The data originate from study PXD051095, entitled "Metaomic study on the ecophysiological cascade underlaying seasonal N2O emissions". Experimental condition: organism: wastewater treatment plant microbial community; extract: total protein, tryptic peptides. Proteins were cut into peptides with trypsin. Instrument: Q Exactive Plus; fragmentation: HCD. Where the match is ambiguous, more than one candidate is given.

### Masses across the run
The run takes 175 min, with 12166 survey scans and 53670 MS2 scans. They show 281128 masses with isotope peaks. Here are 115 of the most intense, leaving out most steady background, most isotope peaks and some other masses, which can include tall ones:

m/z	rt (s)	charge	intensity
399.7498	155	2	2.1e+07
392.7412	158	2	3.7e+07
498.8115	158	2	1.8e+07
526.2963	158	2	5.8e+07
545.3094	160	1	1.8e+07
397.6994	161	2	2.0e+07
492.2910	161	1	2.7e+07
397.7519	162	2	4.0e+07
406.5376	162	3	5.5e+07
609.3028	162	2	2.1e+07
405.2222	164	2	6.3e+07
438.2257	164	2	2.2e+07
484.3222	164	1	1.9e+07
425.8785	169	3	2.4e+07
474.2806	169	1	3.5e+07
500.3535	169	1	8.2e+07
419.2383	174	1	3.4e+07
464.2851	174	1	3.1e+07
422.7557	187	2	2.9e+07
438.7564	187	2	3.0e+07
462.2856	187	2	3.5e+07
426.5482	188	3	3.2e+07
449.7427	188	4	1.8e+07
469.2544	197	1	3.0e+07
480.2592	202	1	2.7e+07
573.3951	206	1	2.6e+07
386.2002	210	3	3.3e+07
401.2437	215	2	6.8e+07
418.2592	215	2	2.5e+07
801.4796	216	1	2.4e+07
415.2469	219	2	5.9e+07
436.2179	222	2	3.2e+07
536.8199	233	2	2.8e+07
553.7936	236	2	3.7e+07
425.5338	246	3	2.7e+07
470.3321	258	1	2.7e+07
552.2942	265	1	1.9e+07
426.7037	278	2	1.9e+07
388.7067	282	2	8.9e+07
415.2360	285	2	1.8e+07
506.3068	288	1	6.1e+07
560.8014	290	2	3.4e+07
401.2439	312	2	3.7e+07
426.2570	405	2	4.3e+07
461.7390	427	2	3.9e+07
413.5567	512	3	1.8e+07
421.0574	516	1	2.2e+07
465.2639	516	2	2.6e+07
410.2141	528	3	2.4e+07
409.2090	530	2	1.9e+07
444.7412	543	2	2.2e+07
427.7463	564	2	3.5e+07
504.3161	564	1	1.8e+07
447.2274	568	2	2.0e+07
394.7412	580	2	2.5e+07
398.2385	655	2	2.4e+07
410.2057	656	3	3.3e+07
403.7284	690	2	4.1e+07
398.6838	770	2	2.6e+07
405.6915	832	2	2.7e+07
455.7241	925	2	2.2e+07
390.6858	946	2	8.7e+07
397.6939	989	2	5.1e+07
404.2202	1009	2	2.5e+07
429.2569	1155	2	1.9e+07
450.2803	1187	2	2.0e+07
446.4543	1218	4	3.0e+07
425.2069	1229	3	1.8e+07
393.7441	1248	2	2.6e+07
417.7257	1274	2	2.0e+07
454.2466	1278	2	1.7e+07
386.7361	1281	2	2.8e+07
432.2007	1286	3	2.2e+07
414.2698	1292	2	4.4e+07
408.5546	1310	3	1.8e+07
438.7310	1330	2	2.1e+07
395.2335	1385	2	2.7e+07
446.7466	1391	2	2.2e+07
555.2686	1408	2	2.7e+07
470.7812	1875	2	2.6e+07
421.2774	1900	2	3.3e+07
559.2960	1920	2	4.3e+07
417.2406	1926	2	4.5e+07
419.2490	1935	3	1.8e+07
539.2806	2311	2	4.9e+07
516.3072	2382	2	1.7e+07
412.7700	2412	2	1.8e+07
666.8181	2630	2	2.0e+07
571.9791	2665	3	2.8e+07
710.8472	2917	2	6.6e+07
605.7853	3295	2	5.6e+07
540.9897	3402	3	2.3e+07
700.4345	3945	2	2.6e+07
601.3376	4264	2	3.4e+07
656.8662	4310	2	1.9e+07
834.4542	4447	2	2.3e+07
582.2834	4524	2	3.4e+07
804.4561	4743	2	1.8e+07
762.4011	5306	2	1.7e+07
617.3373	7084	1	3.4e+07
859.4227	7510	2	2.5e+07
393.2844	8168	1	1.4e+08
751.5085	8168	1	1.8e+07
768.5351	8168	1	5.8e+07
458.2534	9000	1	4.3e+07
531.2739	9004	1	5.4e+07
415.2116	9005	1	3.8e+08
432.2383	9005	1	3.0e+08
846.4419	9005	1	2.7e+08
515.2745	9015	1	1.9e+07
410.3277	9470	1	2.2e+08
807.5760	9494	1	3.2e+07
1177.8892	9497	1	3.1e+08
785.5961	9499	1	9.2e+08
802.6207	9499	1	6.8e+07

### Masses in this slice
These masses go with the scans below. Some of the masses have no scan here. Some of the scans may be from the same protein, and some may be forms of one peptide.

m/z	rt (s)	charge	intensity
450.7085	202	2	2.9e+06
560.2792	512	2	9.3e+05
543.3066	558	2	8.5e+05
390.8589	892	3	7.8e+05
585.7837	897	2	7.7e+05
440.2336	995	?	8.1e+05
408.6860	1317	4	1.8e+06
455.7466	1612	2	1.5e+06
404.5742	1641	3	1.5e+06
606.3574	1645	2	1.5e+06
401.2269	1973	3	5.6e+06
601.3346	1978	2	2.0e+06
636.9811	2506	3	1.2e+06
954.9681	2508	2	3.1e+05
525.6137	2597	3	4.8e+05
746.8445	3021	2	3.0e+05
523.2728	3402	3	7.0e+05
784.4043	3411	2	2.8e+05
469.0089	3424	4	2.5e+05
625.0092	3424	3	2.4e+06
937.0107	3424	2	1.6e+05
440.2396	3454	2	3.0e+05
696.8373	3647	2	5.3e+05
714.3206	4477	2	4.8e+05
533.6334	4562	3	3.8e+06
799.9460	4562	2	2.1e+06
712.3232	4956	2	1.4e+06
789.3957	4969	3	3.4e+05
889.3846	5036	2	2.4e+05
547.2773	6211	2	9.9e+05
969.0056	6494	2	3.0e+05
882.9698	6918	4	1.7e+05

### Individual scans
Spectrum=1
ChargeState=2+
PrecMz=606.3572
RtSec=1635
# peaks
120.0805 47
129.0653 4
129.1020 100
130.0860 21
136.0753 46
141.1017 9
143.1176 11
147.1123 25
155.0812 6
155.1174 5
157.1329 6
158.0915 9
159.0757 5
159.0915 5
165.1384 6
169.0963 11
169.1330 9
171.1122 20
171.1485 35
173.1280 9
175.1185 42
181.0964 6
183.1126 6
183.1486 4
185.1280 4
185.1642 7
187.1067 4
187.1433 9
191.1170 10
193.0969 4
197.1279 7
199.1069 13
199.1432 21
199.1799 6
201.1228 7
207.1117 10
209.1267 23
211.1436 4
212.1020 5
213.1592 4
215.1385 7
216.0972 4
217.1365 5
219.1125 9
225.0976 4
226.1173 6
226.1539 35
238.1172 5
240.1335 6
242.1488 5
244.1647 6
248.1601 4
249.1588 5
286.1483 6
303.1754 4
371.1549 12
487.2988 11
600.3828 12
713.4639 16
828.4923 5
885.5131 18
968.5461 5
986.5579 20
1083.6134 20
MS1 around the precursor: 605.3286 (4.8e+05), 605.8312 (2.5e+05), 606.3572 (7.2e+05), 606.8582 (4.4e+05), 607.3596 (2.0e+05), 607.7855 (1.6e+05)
Top candidate: KPTGDILAIQR (confidence 0.99)
Source protein: Fructose-1,6-bisphosphate aldolase (SAMN05216334_102191, A0A1H5SH23, Nitrosomonas ureae)
Fragment matches:
175.12,y1
226.15,b2
209.13,b2-NH3
1083.61,y10
986.56,y9
885.51,y8
713.46,y6
600.38,y5
371.15,int(PTGD)
487.30,y4
158.09,y1-NH3
286.15,y2-NH3
828.49,y7
968.55,y9-H2O
303.18,y2

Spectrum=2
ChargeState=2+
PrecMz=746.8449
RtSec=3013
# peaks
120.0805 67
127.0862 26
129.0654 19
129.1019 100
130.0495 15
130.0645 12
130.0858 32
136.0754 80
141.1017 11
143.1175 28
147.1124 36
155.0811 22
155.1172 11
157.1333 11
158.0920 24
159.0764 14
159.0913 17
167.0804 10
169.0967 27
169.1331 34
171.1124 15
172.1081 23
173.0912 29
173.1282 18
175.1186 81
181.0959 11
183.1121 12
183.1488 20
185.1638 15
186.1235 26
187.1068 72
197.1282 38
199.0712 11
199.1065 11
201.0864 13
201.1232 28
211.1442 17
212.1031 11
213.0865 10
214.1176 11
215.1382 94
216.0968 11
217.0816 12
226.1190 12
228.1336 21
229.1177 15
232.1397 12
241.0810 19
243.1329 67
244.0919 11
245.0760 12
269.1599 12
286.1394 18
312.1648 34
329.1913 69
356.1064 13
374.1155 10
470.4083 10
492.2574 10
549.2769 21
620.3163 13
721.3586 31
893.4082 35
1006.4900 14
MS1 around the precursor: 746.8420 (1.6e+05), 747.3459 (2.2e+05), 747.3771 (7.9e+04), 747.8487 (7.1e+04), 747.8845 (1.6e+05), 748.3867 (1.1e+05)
Top candidate: IEEDLGDTAGYPGR (confidence 0.99)
Source protein: Enolase (eno, A0A6A7RYX5, Candidatus Accumulibacter)
Fragment matches:
215.14,a2
175.12,y1
136.08,Y immonium
329.19,y3
243.13,b2
893.41,y9
312.16,y3-NH3
721.36,y7
158.09,y1-NH3
549.28,y5
286.14,int(DLG)
1006.49,y10
620.32,y6
356.11,int(EED-H2O)
232.14,y2
374.12,int(EED)
492.26,y4

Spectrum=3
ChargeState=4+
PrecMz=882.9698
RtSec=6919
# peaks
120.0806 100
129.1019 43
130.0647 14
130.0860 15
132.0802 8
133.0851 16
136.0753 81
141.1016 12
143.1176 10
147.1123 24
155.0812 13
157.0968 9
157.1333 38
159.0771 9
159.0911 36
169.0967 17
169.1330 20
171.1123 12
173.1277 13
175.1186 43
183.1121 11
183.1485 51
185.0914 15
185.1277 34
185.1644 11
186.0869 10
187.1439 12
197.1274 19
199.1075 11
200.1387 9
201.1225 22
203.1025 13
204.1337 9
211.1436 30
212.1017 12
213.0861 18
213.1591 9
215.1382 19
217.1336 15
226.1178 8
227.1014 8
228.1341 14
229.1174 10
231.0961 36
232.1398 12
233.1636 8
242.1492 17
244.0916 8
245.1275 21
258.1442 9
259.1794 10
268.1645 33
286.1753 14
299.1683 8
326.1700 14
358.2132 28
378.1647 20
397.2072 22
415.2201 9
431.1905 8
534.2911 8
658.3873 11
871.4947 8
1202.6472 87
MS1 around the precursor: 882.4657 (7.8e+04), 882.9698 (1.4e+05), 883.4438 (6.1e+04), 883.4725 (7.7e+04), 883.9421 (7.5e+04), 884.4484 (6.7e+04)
Top candidate: unidentified

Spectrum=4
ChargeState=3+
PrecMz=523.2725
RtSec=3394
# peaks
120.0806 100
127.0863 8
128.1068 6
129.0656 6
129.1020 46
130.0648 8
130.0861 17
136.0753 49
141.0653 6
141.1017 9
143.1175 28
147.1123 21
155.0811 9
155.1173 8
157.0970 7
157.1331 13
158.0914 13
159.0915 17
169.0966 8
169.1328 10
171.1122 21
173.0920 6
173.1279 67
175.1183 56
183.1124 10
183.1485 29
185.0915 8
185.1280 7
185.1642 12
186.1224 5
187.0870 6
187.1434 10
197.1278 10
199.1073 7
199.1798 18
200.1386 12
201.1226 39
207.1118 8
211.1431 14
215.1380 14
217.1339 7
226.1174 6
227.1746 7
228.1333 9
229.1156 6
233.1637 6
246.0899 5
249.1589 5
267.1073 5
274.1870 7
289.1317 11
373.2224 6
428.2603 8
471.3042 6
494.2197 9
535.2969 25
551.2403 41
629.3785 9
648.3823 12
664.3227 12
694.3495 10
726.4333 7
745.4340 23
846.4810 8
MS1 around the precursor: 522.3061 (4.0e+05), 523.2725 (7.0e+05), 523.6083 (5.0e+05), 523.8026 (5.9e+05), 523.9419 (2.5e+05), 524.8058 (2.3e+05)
Top candidate: VTVHEAGPLLGGMMR (confidence 0.90)
Source protein: NADPH-dependent oxidoreductase with 4Fe-4S binding domain, in cluster with PFOR (ACCUM_3590, A0A5S4ENZ2, Candidatus Accumulibacter)
Fragment matches:
173.13,a2
175.12,y1
551.24,y5
201.12,b2
158.09,y1-NH3
664.32,y6
289.13,y2-NH3
183.11,b2-H2O
694.35,b7
494.22,y4
228.13,int(LGG)
226.12,int(AGP)
246.09,int(GGM)

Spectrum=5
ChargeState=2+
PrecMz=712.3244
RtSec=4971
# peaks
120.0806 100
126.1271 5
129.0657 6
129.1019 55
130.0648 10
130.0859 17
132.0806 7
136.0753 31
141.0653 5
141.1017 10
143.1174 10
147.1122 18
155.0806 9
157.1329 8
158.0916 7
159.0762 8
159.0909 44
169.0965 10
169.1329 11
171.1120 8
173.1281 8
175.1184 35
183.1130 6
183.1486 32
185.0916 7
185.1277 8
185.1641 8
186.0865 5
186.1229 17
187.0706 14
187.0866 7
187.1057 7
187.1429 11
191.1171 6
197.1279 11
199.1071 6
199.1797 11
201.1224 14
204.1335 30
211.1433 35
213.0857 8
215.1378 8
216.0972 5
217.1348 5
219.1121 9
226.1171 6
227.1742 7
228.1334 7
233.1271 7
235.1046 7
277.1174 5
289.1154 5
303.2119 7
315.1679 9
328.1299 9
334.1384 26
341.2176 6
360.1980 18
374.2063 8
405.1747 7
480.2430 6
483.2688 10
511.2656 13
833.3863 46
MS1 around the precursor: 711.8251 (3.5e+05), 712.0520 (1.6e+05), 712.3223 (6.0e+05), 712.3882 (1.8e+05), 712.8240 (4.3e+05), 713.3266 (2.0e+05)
Top candidate: GEFAWPGFGDNAR (confidence 0.98)
Source protein: Phosphoenolpyruvate carboxykinase [GTP] (pckG, A0A5S4ER61, Candidatus Accumulibacter) (or a close relative)
Fragment matches:
120.08,F immonium
833.39,y8
159.09,W immonium
175.12,y1
334.14,b3
360.20,y3
187.07,b2
159.08,a2
158.09,y1-NH3
405.17,b4

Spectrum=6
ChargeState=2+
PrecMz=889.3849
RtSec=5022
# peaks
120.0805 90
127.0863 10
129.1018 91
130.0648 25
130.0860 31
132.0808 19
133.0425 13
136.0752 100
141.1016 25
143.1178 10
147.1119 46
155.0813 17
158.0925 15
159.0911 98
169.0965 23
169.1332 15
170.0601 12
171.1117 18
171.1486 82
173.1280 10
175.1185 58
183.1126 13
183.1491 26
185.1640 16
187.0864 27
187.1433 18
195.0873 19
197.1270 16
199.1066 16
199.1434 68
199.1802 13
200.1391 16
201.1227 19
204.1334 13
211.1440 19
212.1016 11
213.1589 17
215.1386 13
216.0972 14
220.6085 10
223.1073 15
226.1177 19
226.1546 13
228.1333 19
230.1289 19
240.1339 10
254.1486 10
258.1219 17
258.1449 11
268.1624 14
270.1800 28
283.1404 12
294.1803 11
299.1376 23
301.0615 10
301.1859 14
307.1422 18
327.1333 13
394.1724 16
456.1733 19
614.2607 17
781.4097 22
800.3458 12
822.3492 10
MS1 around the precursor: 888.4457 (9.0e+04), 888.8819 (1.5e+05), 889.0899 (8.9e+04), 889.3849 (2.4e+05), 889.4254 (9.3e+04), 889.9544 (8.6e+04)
Top candidate: VVAWYDNEWGYSC(+57.02)K with an M+1 precursor (confidence 0.95)
Source protein: Glyceraldehyde-3-phosphate dehydrogenase (AAW31_12045, A0A0F7KG00, Nitrosomonas communis)
Fragment matches:
136.08,Y immonium
159.09,W immonium
129.10,y1-H2O
171.15,a2
199.14,b2
147.11,y1
130.09,y1-NH3
270.18,b3
307.14,y2
614.26,y5
394.17,y3
133.04,C(cam) immonium
800.35,y6

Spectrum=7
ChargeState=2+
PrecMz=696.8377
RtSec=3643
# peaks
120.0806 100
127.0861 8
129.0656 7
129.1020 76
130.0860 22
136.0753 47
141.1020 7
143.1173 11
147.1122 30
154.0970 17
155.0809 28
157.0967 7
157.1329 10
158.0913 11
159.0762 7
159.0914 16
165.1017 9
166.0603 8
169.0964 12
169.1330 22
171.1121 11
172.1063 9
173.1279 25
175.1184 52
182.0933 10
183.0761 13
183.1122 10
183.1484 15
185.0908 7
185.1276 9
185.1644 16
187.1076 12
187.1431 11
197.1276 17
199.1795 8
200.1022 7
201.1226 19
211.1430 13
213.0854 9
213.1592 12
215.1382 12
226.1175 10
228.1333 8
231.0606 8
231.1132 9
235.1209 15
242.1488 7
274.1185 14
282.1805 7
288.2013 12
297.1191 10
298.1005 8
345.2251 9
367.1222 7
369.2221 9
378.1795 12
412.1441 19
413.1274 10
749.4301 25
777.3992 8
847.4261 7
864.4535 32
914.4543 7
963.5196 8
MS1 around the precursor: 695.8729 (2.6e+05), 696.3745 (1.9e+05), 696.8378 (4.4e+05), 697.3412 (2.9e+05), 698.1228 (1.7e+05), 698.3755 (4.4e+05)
Top candidate: FC(+57.02)GIHFFNPPR with an M+1 precursor (confidence 0.40)
Source protein: 3-hydroxyacyl-CoA dehydrogenase (AAW31_14950, A0A0F7KIQ6, Nitrosomonas communis), if the peptide is right
Fragment matches:
120.08,F immonium
175.12,y1
158.09,y1-NH3
369.22,y3
777.40,y6
914.45,y7

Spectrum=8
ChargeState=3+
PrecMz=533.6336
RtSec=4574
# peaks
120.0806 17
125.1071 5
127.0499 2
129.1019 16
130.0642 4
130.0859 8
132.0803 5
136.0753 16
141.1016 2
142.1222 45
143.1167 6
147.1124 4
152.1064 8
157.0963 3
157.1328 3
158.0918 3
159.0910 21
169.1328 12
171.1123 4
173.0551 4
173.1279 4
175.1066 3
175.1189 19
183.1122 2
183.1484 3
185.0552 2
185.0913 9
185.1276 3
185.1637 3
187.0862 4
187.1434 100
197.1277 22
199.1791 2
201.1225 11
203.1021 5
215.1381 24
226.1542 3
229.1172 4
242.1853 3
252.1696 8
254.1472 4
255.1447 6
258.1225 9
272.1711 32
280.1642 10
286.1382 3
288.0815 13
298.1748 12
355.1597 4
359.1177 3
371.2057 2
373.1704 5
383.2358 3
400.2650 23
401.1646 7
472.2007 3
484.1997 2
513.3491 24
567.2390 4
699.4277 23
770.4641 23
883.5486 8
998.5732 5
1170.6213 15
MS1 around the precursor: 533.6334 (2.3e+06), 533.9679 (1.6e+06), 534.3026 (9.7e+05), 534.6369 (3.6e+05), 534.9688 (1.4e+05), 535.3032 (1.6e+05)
Top candidate: ITTIGDDIAWIKPR (confidence 0.99)
Source protein: Phosphoenolpyruvate carboxykinase [GTP] (pckG, A0A5S4ER61, Candidatus Accumulibacter)
Fragment matches:
187.14,a2
272.17,y2
215.14,b2
513.35,y4
770.46,y6
699.43,y5
400.27,y3
197.13,b2-H2O
159.09,W immonium
175.12,y1
1170.62,y10
288.08,int(GDD)
298.17,b3-H2O
201.12,int(DI-CO)
258.12,int(AW)
185.09,int(TT-H2O)
883.55,y7
401.16,int(IGDD)
143.12,int(IG-CO)
255.14,y2-NH3
203.10,int(TT)
998.57,y8
229.12,int(DI)
171.11,int(IG)
173.06,int(GD)
185.13,int(IA)
157.13,int(IA-CO)
175.11,int(TT-CO)
158.09,y1-NH3
242.19,int(IK)
383.24,y3-NH3
226.15,int(KP)
286.14,int(IGD)
371.21,int(IAW)

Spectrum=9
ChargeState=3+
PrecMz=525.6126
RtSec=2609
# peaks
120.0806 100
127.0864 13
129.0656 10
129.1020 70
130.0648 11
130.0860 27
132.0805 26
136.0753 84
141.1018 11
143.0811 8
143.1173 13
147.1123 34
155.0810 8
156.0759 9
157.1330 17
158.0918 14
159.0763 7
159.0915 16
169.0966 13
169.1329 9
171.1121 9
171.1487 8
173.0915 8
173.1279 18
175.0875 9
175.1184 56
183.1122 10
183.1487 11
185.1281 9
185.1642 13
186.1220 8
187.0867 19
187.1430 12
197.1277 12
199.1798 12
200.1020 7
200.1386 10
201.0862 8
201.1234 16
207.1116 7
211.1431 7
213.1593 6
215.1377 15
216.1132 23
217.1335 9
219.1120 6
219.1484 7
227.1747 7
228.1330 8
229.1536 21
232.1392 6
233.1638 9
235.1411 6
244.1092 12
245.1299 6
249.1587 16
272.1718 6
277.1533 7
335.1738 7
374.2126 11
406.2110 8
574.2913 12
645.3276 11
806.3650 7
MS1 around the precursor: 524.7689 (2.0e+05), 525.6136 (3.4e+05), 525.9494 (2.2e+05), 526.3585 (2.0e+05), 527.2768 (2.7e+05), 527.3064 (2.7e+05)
Top candidate: KSTPFAAQVAAEAAGR (confidence 0.90)
Source protein: Small ribosomal subunit protein uS11 (rpsK, A0A080M0I2, Candidatus Accumulibacter)
Fragment matches:
120.08,F immonium
175.12,y1
159.09,b3 2+
158.09,y1-NH3
574.29,y6
374.21,y4
645.33,y7
200.10,int(AAG)
232.14,y2

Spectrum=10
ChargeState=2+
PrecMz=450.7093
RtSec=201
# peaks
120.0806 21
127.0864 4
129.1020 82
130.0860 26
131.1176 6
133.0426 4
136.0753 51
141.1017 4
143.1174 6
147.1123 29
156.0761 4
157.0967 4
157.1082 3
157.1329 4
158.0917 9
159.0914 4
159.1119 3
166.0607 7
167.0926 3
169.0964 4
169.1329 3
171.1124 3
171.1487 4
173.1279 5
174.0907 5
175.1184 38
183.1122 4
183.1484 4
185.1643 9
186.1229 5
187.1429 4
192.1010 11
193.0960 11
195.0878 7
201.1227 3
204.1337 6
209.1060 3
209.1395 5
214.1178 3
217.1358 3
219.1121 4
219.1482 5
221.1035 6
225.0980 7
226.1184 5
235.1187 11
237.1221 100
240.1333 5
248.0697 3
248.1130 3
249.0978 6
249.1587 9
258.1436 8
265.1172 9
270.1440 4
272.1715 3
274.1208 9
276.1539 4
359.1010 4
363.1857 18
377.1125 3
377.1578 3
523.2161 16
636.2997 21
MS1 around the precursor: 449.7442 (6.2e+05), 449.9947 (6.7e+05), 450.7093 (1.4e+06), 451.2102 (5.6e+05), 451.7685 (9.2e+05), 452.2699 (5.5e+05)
Top candidate: TYIC(+57.02)SEK (confidence 0.98)
Source protein: Phosphoenolpyruvate carboxykinase [GTP] (pckG, A0A5S4ER61, Candidatus Accumulibacter)
Fragment matches:
237.12,a2
129.10,y1-H2O
136.08,Y immonium
147.11,y1
130.09,y1-NH3
636.30,y5
363.19,y3
523.22,y4
265.12,b2
274.12,int(IC(+57.02))
258.14,y2-H2O
276.15,y2
359.10,int(C(+57.02)SE-H2O)
133.04,C(cam) immonium
377.11,int(C(+57.02)SE)
248.07,int(C(+57.02)S)

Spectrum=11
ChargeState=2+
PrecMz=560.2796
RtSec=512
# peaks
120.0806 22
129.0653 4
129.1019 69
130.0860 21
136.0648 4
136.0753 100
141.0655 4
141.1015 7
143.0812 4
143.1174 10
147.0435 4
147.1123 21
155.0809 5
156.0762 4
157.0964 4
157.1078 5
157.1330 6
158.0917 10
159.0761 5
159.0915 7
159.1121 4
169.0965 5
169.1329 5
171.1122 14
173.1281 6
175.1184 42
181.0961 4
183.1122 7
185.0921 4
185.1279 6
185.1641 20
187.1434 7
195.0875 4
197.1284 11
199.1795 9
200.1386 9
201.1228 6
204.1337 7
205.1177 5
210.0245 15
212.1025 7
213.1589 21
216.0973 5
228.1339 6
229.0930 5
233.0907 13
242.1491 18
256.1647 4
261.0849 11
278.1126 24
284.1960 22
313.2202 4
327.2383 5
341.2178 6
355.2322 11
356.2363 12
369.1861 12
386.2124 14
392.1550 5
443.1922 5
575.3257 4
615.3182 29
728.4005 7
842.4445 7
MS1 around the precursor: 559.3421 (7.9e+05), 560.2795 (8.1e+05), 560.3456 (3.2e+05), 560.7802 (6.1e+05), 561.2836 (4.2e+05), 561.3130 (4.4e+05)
Top candidate: YNNITQPNR (confidence 0.98)
Source protein: serine-type D-Ala-D-Ala carboxypeptidase (CRU78_12880, A0A6A7RV05, Candidatus Accumulibacter)
Fragment matches:
136.08,Y immonium
175.12,y1
615.32,y5
278.11,b2
386.21,y3
369.19,y3-NH3
261.08,b2-NH3
158.09,y1-NH3
842.44,y7
728.40,y6
157.11,y1-H2O
392.16,b3

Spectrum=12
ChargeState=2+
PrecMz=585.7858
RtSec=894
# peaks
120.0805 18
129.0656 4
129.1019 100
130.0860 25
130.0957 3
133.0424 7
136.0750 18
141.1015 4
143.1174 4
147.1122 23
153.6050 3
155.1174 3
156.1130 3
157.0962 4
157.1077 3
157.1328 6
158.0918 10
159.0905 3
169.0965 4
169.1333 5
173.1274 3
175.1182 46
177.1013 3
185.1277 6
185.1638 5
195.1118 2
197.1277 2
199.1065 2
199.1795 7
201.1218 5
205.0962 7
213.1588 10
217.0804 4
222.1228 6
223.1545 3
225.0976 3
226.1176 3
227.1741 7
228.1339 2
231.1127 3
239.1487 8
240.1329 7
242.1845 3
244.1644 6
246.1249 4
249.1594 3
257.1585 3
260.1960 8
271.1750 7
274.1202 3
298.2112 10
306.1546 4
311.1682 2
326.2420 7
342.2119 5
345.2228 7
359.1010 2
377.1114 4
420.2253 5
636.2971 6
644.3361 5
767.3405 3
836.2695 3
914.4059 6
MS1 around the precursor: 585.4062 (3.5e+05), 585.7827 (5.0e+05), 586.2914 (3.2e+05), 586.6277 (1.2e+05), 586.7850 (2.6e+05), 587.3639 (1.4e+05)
Top candidate: KQFMSEC(+57.02)LK (confidence 0.95)
Source protein: Phosphate starvation-inducible protein PsiF (psiF, A0A080LRS7, Candidatus Accumulibacter)
Fragment matches:
129.10,y1-H2O
130.09,y1-NH3
147.11,y1
120.08,F immonium
260.20,y2
239.15,b2-H2O
133.04,C(cam) immonium
240.13,b2-NH3
914.41,y7
636.30,y5
420.23,y3
377.11,int(SEC(+57.02))
257.16,b2
767.34,y6
242.18,y2-H2O
359.10,int(SEC(+57.02)-H2O)

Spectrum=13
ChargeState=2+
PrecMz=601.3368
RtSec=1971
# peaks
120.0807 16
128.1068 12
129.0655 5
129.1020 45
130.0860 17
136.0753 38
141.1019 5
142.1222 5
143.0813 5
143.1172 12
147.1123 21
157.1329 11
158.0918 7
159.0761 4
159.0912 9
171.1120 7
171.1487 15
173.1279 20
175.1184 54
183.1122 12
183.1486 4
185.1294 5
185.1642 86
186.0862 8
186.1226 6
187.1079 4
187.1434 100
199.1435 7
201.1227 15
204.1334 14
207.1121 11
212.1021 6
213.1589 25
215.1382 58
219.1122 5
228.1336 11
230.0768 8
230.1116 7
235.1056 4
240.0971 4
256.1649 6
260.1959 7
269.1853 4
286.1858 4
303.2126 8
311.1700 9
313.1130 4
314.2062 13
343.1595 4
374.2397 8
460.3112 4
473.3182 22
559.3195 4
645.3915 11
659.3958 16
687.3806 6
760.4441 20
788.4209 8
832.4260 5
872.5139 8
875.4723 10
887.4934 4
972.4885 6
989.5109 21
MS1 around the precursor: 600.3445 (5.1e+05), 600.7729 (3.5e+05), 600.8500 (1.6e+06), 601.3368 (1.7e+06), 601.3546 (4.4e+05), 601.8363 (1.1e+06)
Top candidate: VLNDTWGIKR (confidence 0.99)
Source protein: Glyceraldehyde-3-phosphate dehydrogenase (AAW31_12045, A0A0F7KG00, Nitrosomonas communis)
Fragment matches:
185.16,a2
175.12,y1
213.16,b2
473.32,y4
989.51,y8
760.44,y6
659.40,y5
875.47,y7
159.09,W immonium
303.21,y2
158.09,y1-NH3
972.49,y8-NH3
343.16,int(LND)
286.19,y2-NH3

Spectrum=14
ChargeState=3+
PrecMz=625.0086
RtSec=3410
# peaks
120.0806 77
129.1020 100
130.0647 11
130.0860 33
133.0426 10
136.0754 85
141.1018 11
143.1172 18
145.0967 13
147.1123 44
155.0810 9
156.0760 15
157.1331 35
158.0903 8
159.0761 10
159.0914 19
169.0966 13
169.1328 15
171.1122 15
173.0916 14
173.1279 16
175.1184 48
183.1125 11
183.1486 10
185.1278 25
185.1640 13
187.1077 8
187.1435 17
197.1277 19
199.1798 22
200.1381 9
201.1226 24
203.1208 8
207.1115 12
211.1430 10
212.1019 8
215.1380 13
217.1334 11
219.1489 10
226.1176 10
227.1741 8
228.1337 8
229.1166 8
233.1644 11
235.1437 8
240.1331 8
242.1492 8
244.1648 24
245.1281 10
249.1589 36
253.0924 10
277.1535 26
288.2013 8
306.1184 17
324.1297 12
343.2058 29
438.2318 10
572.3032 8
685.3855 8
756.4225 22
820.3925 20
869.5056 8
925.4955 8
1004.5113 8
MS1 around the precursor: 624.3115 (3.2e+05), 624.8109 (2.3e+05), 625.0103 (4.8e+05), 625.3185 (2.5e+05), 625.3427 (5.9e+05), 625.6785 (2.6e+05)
Top candidate: KTGVDALAIAIGTSHGAYK (confidence 0.90)
Source protein: Fructose-1,6-bisphosphate aldolase (SAMN05216334_102191, A0A1H5SH23, Nitrosomonas ureae)
Fragment matches:
129.10,y1-H2O
136.08,Y immonium
147.11,y1
130.09,y1-NH3
756.42,b8
820.39,y8
438.23,y4
869.51,b9
685.39,b7
242.15,int(AIG)
1004.51,y10
572.30,b6

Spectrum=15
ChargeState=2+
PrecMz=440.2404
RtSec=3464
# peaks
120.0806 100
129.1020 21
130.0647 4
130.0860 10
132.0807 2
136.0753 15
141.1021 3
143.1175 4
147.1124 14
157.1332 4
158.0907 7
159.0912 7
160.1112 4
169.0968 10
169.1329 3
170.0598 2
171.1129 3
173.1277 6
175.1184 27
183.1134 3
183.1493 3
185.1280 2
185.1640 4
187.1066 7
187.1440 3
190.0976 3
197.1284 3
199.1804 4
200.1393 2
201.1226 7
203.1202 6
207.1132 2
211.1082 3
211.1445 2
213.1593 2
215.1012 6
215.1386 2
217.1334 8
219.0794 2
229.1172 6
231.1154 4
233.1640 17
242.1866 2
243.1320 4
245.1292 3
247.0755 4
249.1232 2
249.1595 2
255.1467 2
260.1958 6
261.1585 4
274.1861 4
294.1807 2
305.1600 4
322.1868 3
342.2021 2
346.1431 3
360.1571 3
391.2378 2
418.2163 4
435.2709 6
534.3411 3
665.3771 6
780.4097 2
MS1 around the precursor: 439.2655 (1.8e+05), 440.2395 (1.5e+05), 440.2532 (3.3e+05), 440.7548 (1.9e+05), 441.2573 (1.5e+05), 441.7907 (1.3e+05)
Top candidate: VDMVIFR (confidence 0.99)
Source protein: Isocitrate dehydrogenase [NADP] (AAW31_16195, A0A0F7KEV0, Nitrosomonas communis)
Fragment matches:
120.08,F immonium
175.12,y1
233.16,int(IF-CO)
187.11,a2
158.09,y1-NH3
203.12,int(MV-CO)
665.38,y5
435.27,y3
215.10,b2
231.12,int(MV)
305.16,y2-NH3
185.16,int(VI-CO)
247.08,int(DM)
261.16,int(IF)
534.34,y4
322.19,y2
346.14,b3
780.41,y6
219.08,int(DM-CO)
213.16,int(VI)

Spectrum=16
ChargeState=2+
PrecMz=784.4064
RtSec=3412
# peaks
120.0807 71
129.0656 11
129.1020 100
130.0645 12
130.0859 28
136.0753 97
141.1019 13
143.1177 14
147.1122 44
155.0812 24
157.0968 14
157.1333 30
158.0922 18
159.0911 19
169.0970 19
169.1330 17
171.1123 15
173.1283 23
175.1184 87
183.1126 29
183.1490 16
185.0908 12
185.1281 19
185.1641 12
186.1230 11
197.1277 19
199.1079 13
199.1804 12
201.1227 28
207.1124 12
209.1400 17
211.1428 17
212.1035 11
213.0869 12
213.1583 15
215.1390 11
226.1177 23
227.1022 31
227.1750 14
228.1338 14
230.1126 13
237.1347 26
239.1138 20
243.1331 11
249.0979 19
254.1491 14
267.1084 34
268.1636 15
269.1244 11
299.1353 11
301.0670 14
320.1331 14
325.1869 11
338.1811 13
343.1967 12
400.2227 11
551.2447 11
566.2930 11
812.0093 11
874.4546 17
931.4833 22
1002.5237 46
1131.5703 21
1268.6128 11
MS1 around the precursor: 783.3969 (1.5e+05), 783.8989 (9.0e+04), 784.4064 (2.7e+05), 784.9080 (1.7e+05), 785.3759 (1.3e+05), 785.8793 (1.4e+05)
Same neutral mass as scan 4, at another charge and at about the same time. Recurring here: that scan's b2, y1 and y5.
Top candidate: VTVHEAGPLLGGMMR (confidence 0.99)
Source protein: NADPH-dependent oxidoreductase with 4Fe-4S binding domain, in cluster with PFOR (ACCUM_3590, A0A5S4ENZ2, Candidatus Accumulibacter)
Fragment matches:
175.12,y1
1002.52,y10
183.11,b2-H2O
201.12,b2
173.13,a2
226.12,int(AGP)
931.48,y9
1131.57,y11
158.09,y1-NH3
874.45,y8
268.16,int(GPL)
228.13,int(LGG)
338.18,int(TVH)
1268.61,y12
551.24,y5
566.29,b5

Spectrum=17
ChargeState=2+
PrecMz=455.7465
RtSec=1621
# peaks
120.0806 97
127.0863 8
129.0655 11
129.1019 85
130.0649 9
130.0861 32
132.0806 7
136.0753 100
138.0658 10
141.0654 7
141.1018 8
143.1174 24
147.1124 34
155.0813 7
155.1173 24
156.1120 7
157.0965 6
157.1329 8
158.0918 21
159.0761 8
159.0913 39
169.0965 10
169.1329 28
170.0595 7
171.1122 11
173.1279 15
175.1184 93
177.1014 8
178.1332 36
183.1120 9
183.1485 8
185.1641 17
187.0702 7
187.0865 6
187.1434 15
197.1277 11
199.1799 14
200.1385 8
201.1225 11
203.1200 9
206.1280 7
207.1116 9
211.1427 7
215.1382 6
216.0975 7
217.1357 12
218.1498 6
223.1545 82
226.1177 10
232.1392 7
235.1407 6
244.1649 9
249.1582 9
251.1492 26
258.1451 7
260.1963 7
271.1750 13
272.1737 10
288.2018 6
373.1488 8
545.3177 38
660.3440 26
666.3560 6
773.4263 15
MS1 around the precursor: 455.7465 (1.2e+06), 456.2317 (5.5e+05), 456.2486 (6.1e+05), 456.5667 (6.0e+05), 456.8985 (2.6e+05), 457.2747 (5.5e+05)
Top candidate: HIDAWLR (confidence 0.95)
Source protein: NADPH-dependent oxidoreductase with 4Fe-4S binding domain, in cluster with PFOR (ACCUM_3590, A0A5S4ENZ2, Candidatus Accumulibacter)
Fragment matches:
175.12,y1
223.15,a2
159.09,W immonium
545.32,y4
251.15,b2
660.34,y5
158.09,y1-NH3
773.43,y6
271.18,y2-NH3
373.15,int(DAW)
288.20,y2

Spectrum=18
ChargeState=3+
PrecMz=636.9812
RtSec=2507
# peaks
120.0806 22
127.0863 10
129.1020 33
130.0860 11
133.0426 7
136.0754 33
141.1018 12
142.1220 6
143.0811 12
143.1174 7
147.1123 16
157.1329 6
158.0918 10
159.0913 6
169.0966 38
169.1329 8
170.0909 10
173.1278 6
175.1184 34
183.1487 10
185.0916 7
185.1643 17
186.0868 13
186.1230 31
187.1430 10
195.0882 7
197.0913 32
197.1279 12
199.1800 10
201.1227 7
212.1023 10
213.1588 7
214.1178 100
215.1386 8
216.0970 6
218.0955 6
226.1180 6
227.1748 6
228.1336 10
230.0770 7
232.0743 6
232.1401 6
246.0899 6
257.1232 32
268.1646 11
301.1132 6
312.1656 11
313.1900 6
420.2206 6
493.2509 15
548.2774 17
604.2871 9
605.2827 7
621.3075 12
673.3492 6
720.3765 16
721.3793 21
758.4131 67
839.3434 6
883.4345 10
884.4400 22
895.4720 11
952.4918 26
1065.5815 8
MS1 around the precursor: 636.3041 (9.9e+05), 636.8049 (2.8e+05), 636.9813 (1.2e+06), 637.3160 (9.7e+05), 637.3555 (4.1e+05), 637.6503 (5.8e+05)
Top candidate: VNVN(+0.98)GGAC(+57.02)ALGHPIGATGSR (confidence 0.90)
Source protein: Acetyl-CoA acetyltransferase (thlA, A0A080LR27, Candidatus Accumulibacter)
Fragment matches:
214.12,b2
758.41,y8
175.12,y1
197.09,b2-NH3
186.12,a2
952.49,y10
548.28,y6
186.09,int(GGA)
895.47,y9
268.16,int(PIG)
158.09,y1-NH3
1065.58,y11
230.08,int(N(+0.98)GG)
133.04,C(cam) immonium
420.22,y4
313.19,b3
301.11,int(N(+0.98)GGA)

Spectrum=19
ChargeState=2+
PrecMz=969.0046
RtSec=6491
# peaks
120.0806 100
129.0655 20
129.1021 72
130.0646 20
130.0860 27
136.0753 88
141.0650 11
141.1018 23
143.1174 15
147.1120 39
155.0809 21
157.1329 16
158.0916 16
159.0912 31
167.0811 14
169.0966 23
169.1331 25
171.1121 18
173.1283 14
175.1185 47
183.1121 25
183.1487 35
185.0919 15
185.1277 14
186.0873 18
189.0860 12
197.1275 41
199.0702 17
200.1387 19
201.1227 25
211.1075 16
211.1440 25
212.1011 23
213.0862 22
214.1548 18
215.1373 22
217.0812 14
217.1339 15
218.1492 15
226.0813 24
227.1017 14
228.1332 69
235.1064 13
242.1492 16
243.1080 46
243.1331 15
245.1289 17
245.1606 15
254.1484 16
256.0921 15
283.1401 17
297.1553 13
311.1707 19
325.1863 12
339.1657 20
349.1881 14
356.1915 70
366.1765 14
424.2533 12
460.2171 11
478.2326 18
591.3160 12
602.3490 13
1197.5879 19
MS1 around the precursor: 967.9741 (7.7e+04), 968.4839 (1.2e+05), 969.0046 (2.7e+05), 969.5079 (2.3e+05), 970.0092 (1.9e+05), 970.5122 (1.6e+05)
Top candidate: INQIGTLSETFAAIEMAK (confidence 0.90)
Source protein: Enolase (eno, A0A6A7RYX5, Candidatus Accumulibacter)
Fragment matches:
120.08,F immonium
129.10,y1-H2O
356.19,b3
228.13,b2
147.11,y1
130.09,y1-NH3
201.12,y2-NH3
339.17,b3-NH3
1197.59,y11
200.14,a2
478.23,y4
211.11,b2-NH3
218.15,y2
349.19,y3
591.32,y5
460.22,y4-H2O

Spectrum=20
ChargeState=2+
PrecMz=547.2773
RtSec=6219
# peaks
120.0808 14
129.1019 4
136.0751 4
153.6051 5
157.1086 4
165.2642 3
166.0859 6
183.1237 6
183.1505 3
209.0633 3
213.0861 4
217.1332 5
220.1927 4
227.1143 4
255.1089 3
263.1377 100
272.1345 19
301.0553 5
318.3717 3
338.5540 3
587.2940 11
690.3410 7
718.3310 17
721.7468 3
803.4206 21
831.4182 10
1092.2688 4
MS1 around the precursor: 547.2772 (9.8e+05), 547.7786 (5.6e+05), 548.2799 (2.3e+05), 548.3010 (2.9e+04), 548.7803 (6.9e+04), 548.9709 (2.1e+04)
Top candidate: RDPFAMLPF (confidence 0.99)
Source protein: Phosphoenolpyruvate carboxykinase [GTP] (pckG, A0A5S4ER61, Candidatus Accumulibacter)
Fragment matches:
263.14,y2
803.42,a7
272.13,b2
718.33,b6
120.08,F immonium
587.29,b5
831.42,b7
690.34,a6
166.09,y1
213.09,int(DP)
255.11,b2-NH3

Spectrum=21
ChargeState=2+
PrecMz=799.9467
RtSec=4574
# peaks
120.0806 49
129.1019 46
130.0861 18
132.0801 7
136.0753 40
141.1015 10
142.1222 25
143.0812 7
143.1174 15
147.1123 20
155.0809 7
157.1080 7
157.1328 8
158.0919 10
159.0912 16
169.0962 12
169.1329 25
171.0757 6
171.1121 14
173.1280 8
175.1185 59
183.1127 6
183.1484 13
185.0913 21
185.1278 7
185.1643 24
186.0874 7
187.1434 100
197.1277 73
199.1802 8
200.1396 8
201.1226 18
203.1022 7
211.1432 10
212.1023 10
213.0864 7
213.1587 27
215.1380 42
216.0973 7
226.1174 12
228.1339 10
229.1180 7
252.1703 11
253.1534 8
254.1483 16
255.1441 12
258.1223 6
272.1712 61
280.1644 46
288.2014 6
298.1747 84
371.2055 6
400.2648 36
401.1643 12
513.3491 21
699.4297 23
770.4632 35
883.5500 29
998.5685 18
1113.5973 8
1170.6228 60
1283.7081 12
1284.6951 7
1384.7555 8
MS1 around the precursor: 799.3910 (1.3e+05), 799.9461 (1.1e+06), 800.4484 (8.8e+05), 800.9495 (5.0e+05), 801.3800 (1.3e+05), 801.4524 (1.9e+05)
Same neutral mass as scan 8, at another charge and at about the same time. The peaks in common include scan 8's y2, y3, y4, y5, y6, y7, y8 and y10.
Top candidate: ITTIGDDIAWIKPR (confidence 0.99)
Source protein: Phosphoenolpyruvate carboxykinase [GTP] (pckG, A0A5S4ER61, Candidatus Accumulibacter)
Fragment matches:
187.14,a2
298.17,b3-H2O
197.13,b2-H2O
272.17,y2
1170.62,y10
175.12,y1
215.14,b2
400.26,y3
770.46,y6
883.55,y7
699.43,y5
185.09,int(TT-H2O)
513.35,y4
201.12,int(DI-CO)
998.57,y8
159.09,W immonium
143.12,int(IG-CO)
171.11,int(IG)
1283.71,y11
401.16,int(IGDD)
255.14,y2-NH3
158.09,y1-NH3
157.13,int(IA-CO)
1113.60,y9
1384.76,y12
157.11,y1-H2O
229.12,int(DI)
203.10,int(TT)
185.13,int(IA)
258.12,int(AW)
371.21,int(IAW)

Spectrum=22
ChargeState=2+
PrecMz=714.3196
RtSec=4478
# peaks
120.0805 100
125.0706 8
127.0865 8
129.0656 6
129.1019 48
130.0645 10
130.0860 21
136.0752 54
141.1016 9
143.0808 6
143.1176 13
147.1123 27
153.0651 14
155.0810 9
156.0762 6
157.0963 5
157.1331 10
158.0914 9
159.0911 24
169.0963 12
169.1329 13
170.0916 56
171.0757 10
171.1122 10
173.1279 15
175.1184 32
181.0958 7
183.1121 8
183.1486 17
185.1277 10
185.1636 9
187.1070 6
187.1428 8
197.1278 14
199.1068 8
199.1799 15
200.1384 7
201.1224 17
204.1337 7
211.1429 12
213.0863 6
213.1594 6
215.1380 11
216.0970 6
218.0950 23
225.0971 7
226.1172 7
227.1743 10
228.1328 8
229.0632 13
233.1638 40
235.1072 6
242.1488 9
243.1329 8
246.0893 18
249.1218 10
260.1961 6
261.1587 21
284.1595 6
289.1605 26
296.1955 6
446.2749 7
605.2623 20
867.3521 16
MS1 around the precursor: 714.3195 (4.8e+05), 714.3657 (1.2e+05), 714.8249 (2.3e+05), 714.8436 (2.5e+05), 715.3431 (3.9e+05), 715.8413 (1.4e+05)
Top candidate: NMADYYSHWLK (confidence 0.45)
Source protein: a variant or close relative of Phosphoenolpyruvate carboxykinase [GTP] (pckG, A0A5S4ER61, Candidatus Accumulibacter), if the peptide is right
Fragment matches:
136.08,Y immonium
129.10,y1-H2O
147.11,y1
159.09,W immonium
218.10,a2
130.09,y1-NH3
246.09,b2
229.06,b2-NH3
446.27,y3
260.20,y2

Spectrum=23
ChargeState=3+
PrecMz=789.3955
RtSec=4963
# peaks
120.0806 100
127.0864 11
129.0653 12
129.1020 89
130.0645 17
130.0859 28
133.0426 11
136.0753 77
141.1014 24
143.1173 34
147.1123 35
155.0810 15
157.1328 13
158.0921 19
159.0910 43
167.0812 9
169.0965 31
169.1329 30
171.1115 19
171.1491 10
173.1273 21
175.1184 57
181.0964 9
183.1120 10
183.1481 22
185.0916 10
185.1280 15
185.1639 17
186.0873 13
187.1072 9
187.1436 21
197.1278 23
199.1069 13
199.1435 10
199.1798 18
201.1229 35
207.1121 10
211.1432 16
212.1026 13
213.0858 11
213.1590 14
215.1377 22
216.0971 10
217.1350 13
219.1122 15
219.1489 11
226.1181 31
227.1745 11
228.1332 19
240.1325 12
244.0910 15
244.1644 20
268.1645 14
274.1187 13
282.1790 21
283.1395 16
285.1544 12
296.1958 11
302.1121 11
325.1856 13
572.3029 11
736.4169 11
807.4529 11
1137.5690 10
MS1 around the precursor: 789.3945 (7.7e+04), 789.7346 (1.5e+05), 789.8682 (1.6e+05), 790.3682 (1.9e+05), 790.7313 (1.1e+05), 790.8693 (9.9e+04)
Top candidate: KDGAVTPANSSSISDGAAAFVLMR with an M+1 precursor (confidence 0.55) or KDGAVTPAN(+0.98)SSSISDGAAAFVLMR (confidence 0.05)
Source protein: Acetyl-CoA acetyltransferase (thlA, A0A080LR27, Candidatus Accumulibacter), if the peptide is right
Fragment matches (first sequence):
120.08,F immonium
175.12,y1
226.12,b2-H2O
158.09,y1-NH3
228.13,int(GAV)
283.14,b3-H2O
244.09,int(DGA)
736.42,y6
807.45,y7
572.30,b6
1137.57,y11

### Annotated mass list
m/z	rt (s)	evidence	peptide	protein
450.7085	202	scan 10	TYIC(+57.02)SEK	pckG
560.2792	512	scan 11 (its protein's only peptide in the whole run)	YNNITQPNR	serine-type D-Ala-D-Ala carboxypeptidase (A0A6A7RV05) (rests on one peptide)
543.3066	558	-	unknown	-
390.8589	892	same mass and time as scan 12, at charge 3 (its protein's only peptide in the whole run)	KQFMSEC(+57.02)LK	psiF (rests on one peptide)
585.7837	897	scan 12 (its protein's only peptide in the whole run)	KQFMSEC(+57.02)LK	psiF (rests on one peptide)
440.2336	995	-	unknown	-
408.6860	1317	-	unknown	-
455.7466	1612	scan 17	HIDAWLR	NADPH-dependent oxidoreductase with 4Fe-4S binding domain, in cluster with PFOR (A0A5S4ENZ2)
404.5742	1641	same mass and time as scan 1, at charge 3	KPTGDILAIQR	Fructose-1,6-bisphosphate aldolase (A0A1H5SH23)
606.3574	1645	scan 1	KPTGDILAIQR	Fructose-1,6-bisphosphate aldolase (A0A1H5SH23)
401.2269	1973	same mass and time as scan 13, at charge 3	VLNDTWGIKR	Glyceraldehyde-3-phosphate dehydrogenase (A0A0F7KG00)
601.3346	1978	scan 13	VLNDTWGIKR	Glyceraldehyde-3-phosphate dehydrogenase (A0A0F7KG00)
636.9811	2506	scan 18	VNVN(+0.98)GGAC(+57.02)ALGHPIGATGSR	thlA
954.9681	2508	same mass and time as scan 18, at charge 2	VNVN(+0.98)GGAC(+57.02)ALGHPIGATGSR	thlA
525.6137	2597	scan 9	KSTPFAAQVAAEAAGR	rpsK
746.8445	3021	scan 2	IEEDLGDTAGYPGR	eno
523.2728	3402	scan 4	VTVHEAGPLLGGMMR	NADPH-dependent oxidoreductase with 4Fe-4S binding domain, in cluster with PFOR (A0A5S4ENZ2)
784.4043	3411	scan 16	VTVHEAGPLLGGMMR	NADPH-dependent oxidoreductase with 4Fe-4S binding domain, in cluster with PFOR (A0A5S4ENZ2)
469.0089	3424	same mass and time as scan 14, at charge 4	KTGVDALAIAIGTSHGAYK	Fructose-1,6-bisphosphate aldolase (A0A1H5SH23)
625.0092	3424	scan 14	KTGVDALAIAIGTSHGAYK	Fructose-1,6-bisphosphate aldolase (A0A1H5SH23)
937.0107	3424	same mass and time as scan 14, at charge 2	KTGVDALAIAIGTSHGAYK	Fructose-1,6-bisphosphate aldolase (A0A1H5SH23)
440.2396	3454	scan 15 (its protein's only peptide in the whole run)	VDMVIFR	Isocitrate dehydrogenase [NADP] (A0A0F7KEV0) (rests on one peptide)
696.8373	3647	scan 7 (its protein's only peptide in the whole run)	FC(+57.02)GIHFFNPPR with an M+1 precursor (only a guess)	3-hydroxyacyl-CoA dehydrogenase (A0A0F7KIQ6), if the peptide is right (rests on one peptide)
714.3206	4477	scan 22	NMADYYSHWLK (only a guess)	a variant or close relative of pckG, if the peptide is right
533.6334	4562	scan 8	ITTIGDDIAWIKPR	pckG
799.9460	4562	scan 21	ITTIGDDIAWIKPR	pckG
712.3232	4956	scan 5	GEFAWPGFGDNAR	pckG (or a close relative)
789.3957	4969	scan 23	KDGAVTPANSSSISDGAAAFVLMR with an M+1 precursor (uncertain)	thlA, if the peptide is right
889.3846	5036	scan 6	VVAWYDNEWGYSC(+57.02)K with an M+1 precursor	Glyceraldehyde-3-phosphate dehydrogenase (A0A0F7KG00)
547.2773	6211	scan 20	RDPFAMLPF	pckG
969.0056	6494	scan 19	INQIGTLSETFAAIEMAK	eno
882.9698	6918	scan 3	unknown	-

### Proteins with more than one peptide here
- Scans 1 and 14: 2 peptides of Fructose-1,6-bisphosphate aldolase (SAMN05216334_102191, A0A1H5SH23, Nitrosomonas ureae). These scans cover residues 184-202 and 206-216 of its 354 residues.
- Scans 2 and 19: 2 peptides of Enolase (eno, A0A6A7RYX5, Candidatus Accumulibacter). These scans cover residues 338-355 and 407-420 of its 427 residues.
- Scans 4, 16 and 17: 2 peptides of NADPH-dependent oxidoreductase with 4Fe-4S binding domain, in cluster with PFOR (ACCUM_3590, A0A5S4ENZ2, Candidatus Accumulibacter). These scans cover residues 150-164 and 413-419 of its 540 residues.
- Scans 5, 8, 10, 20 and 21: 4 peptides of Phosphoenolpyruvate carboxykinase [GTP] (pckG, A0A5S4ER61, Candidatus Accumulibacter). These scans cover residues 83-89, 290-303, 467-475 and 512-524 of its 612 residues. 1 of the peptides could also come from a close relative. Scan 22 may belong here too.
- Scans 6 and 13: 2 peptides of Glyceraldehyde-3-phosphate dehydrogenase (AAW31_12045, A0A0F7KG00, Nitrosomonas communis). These scans cover residues 162-171 and 309-322 of its 333 residues.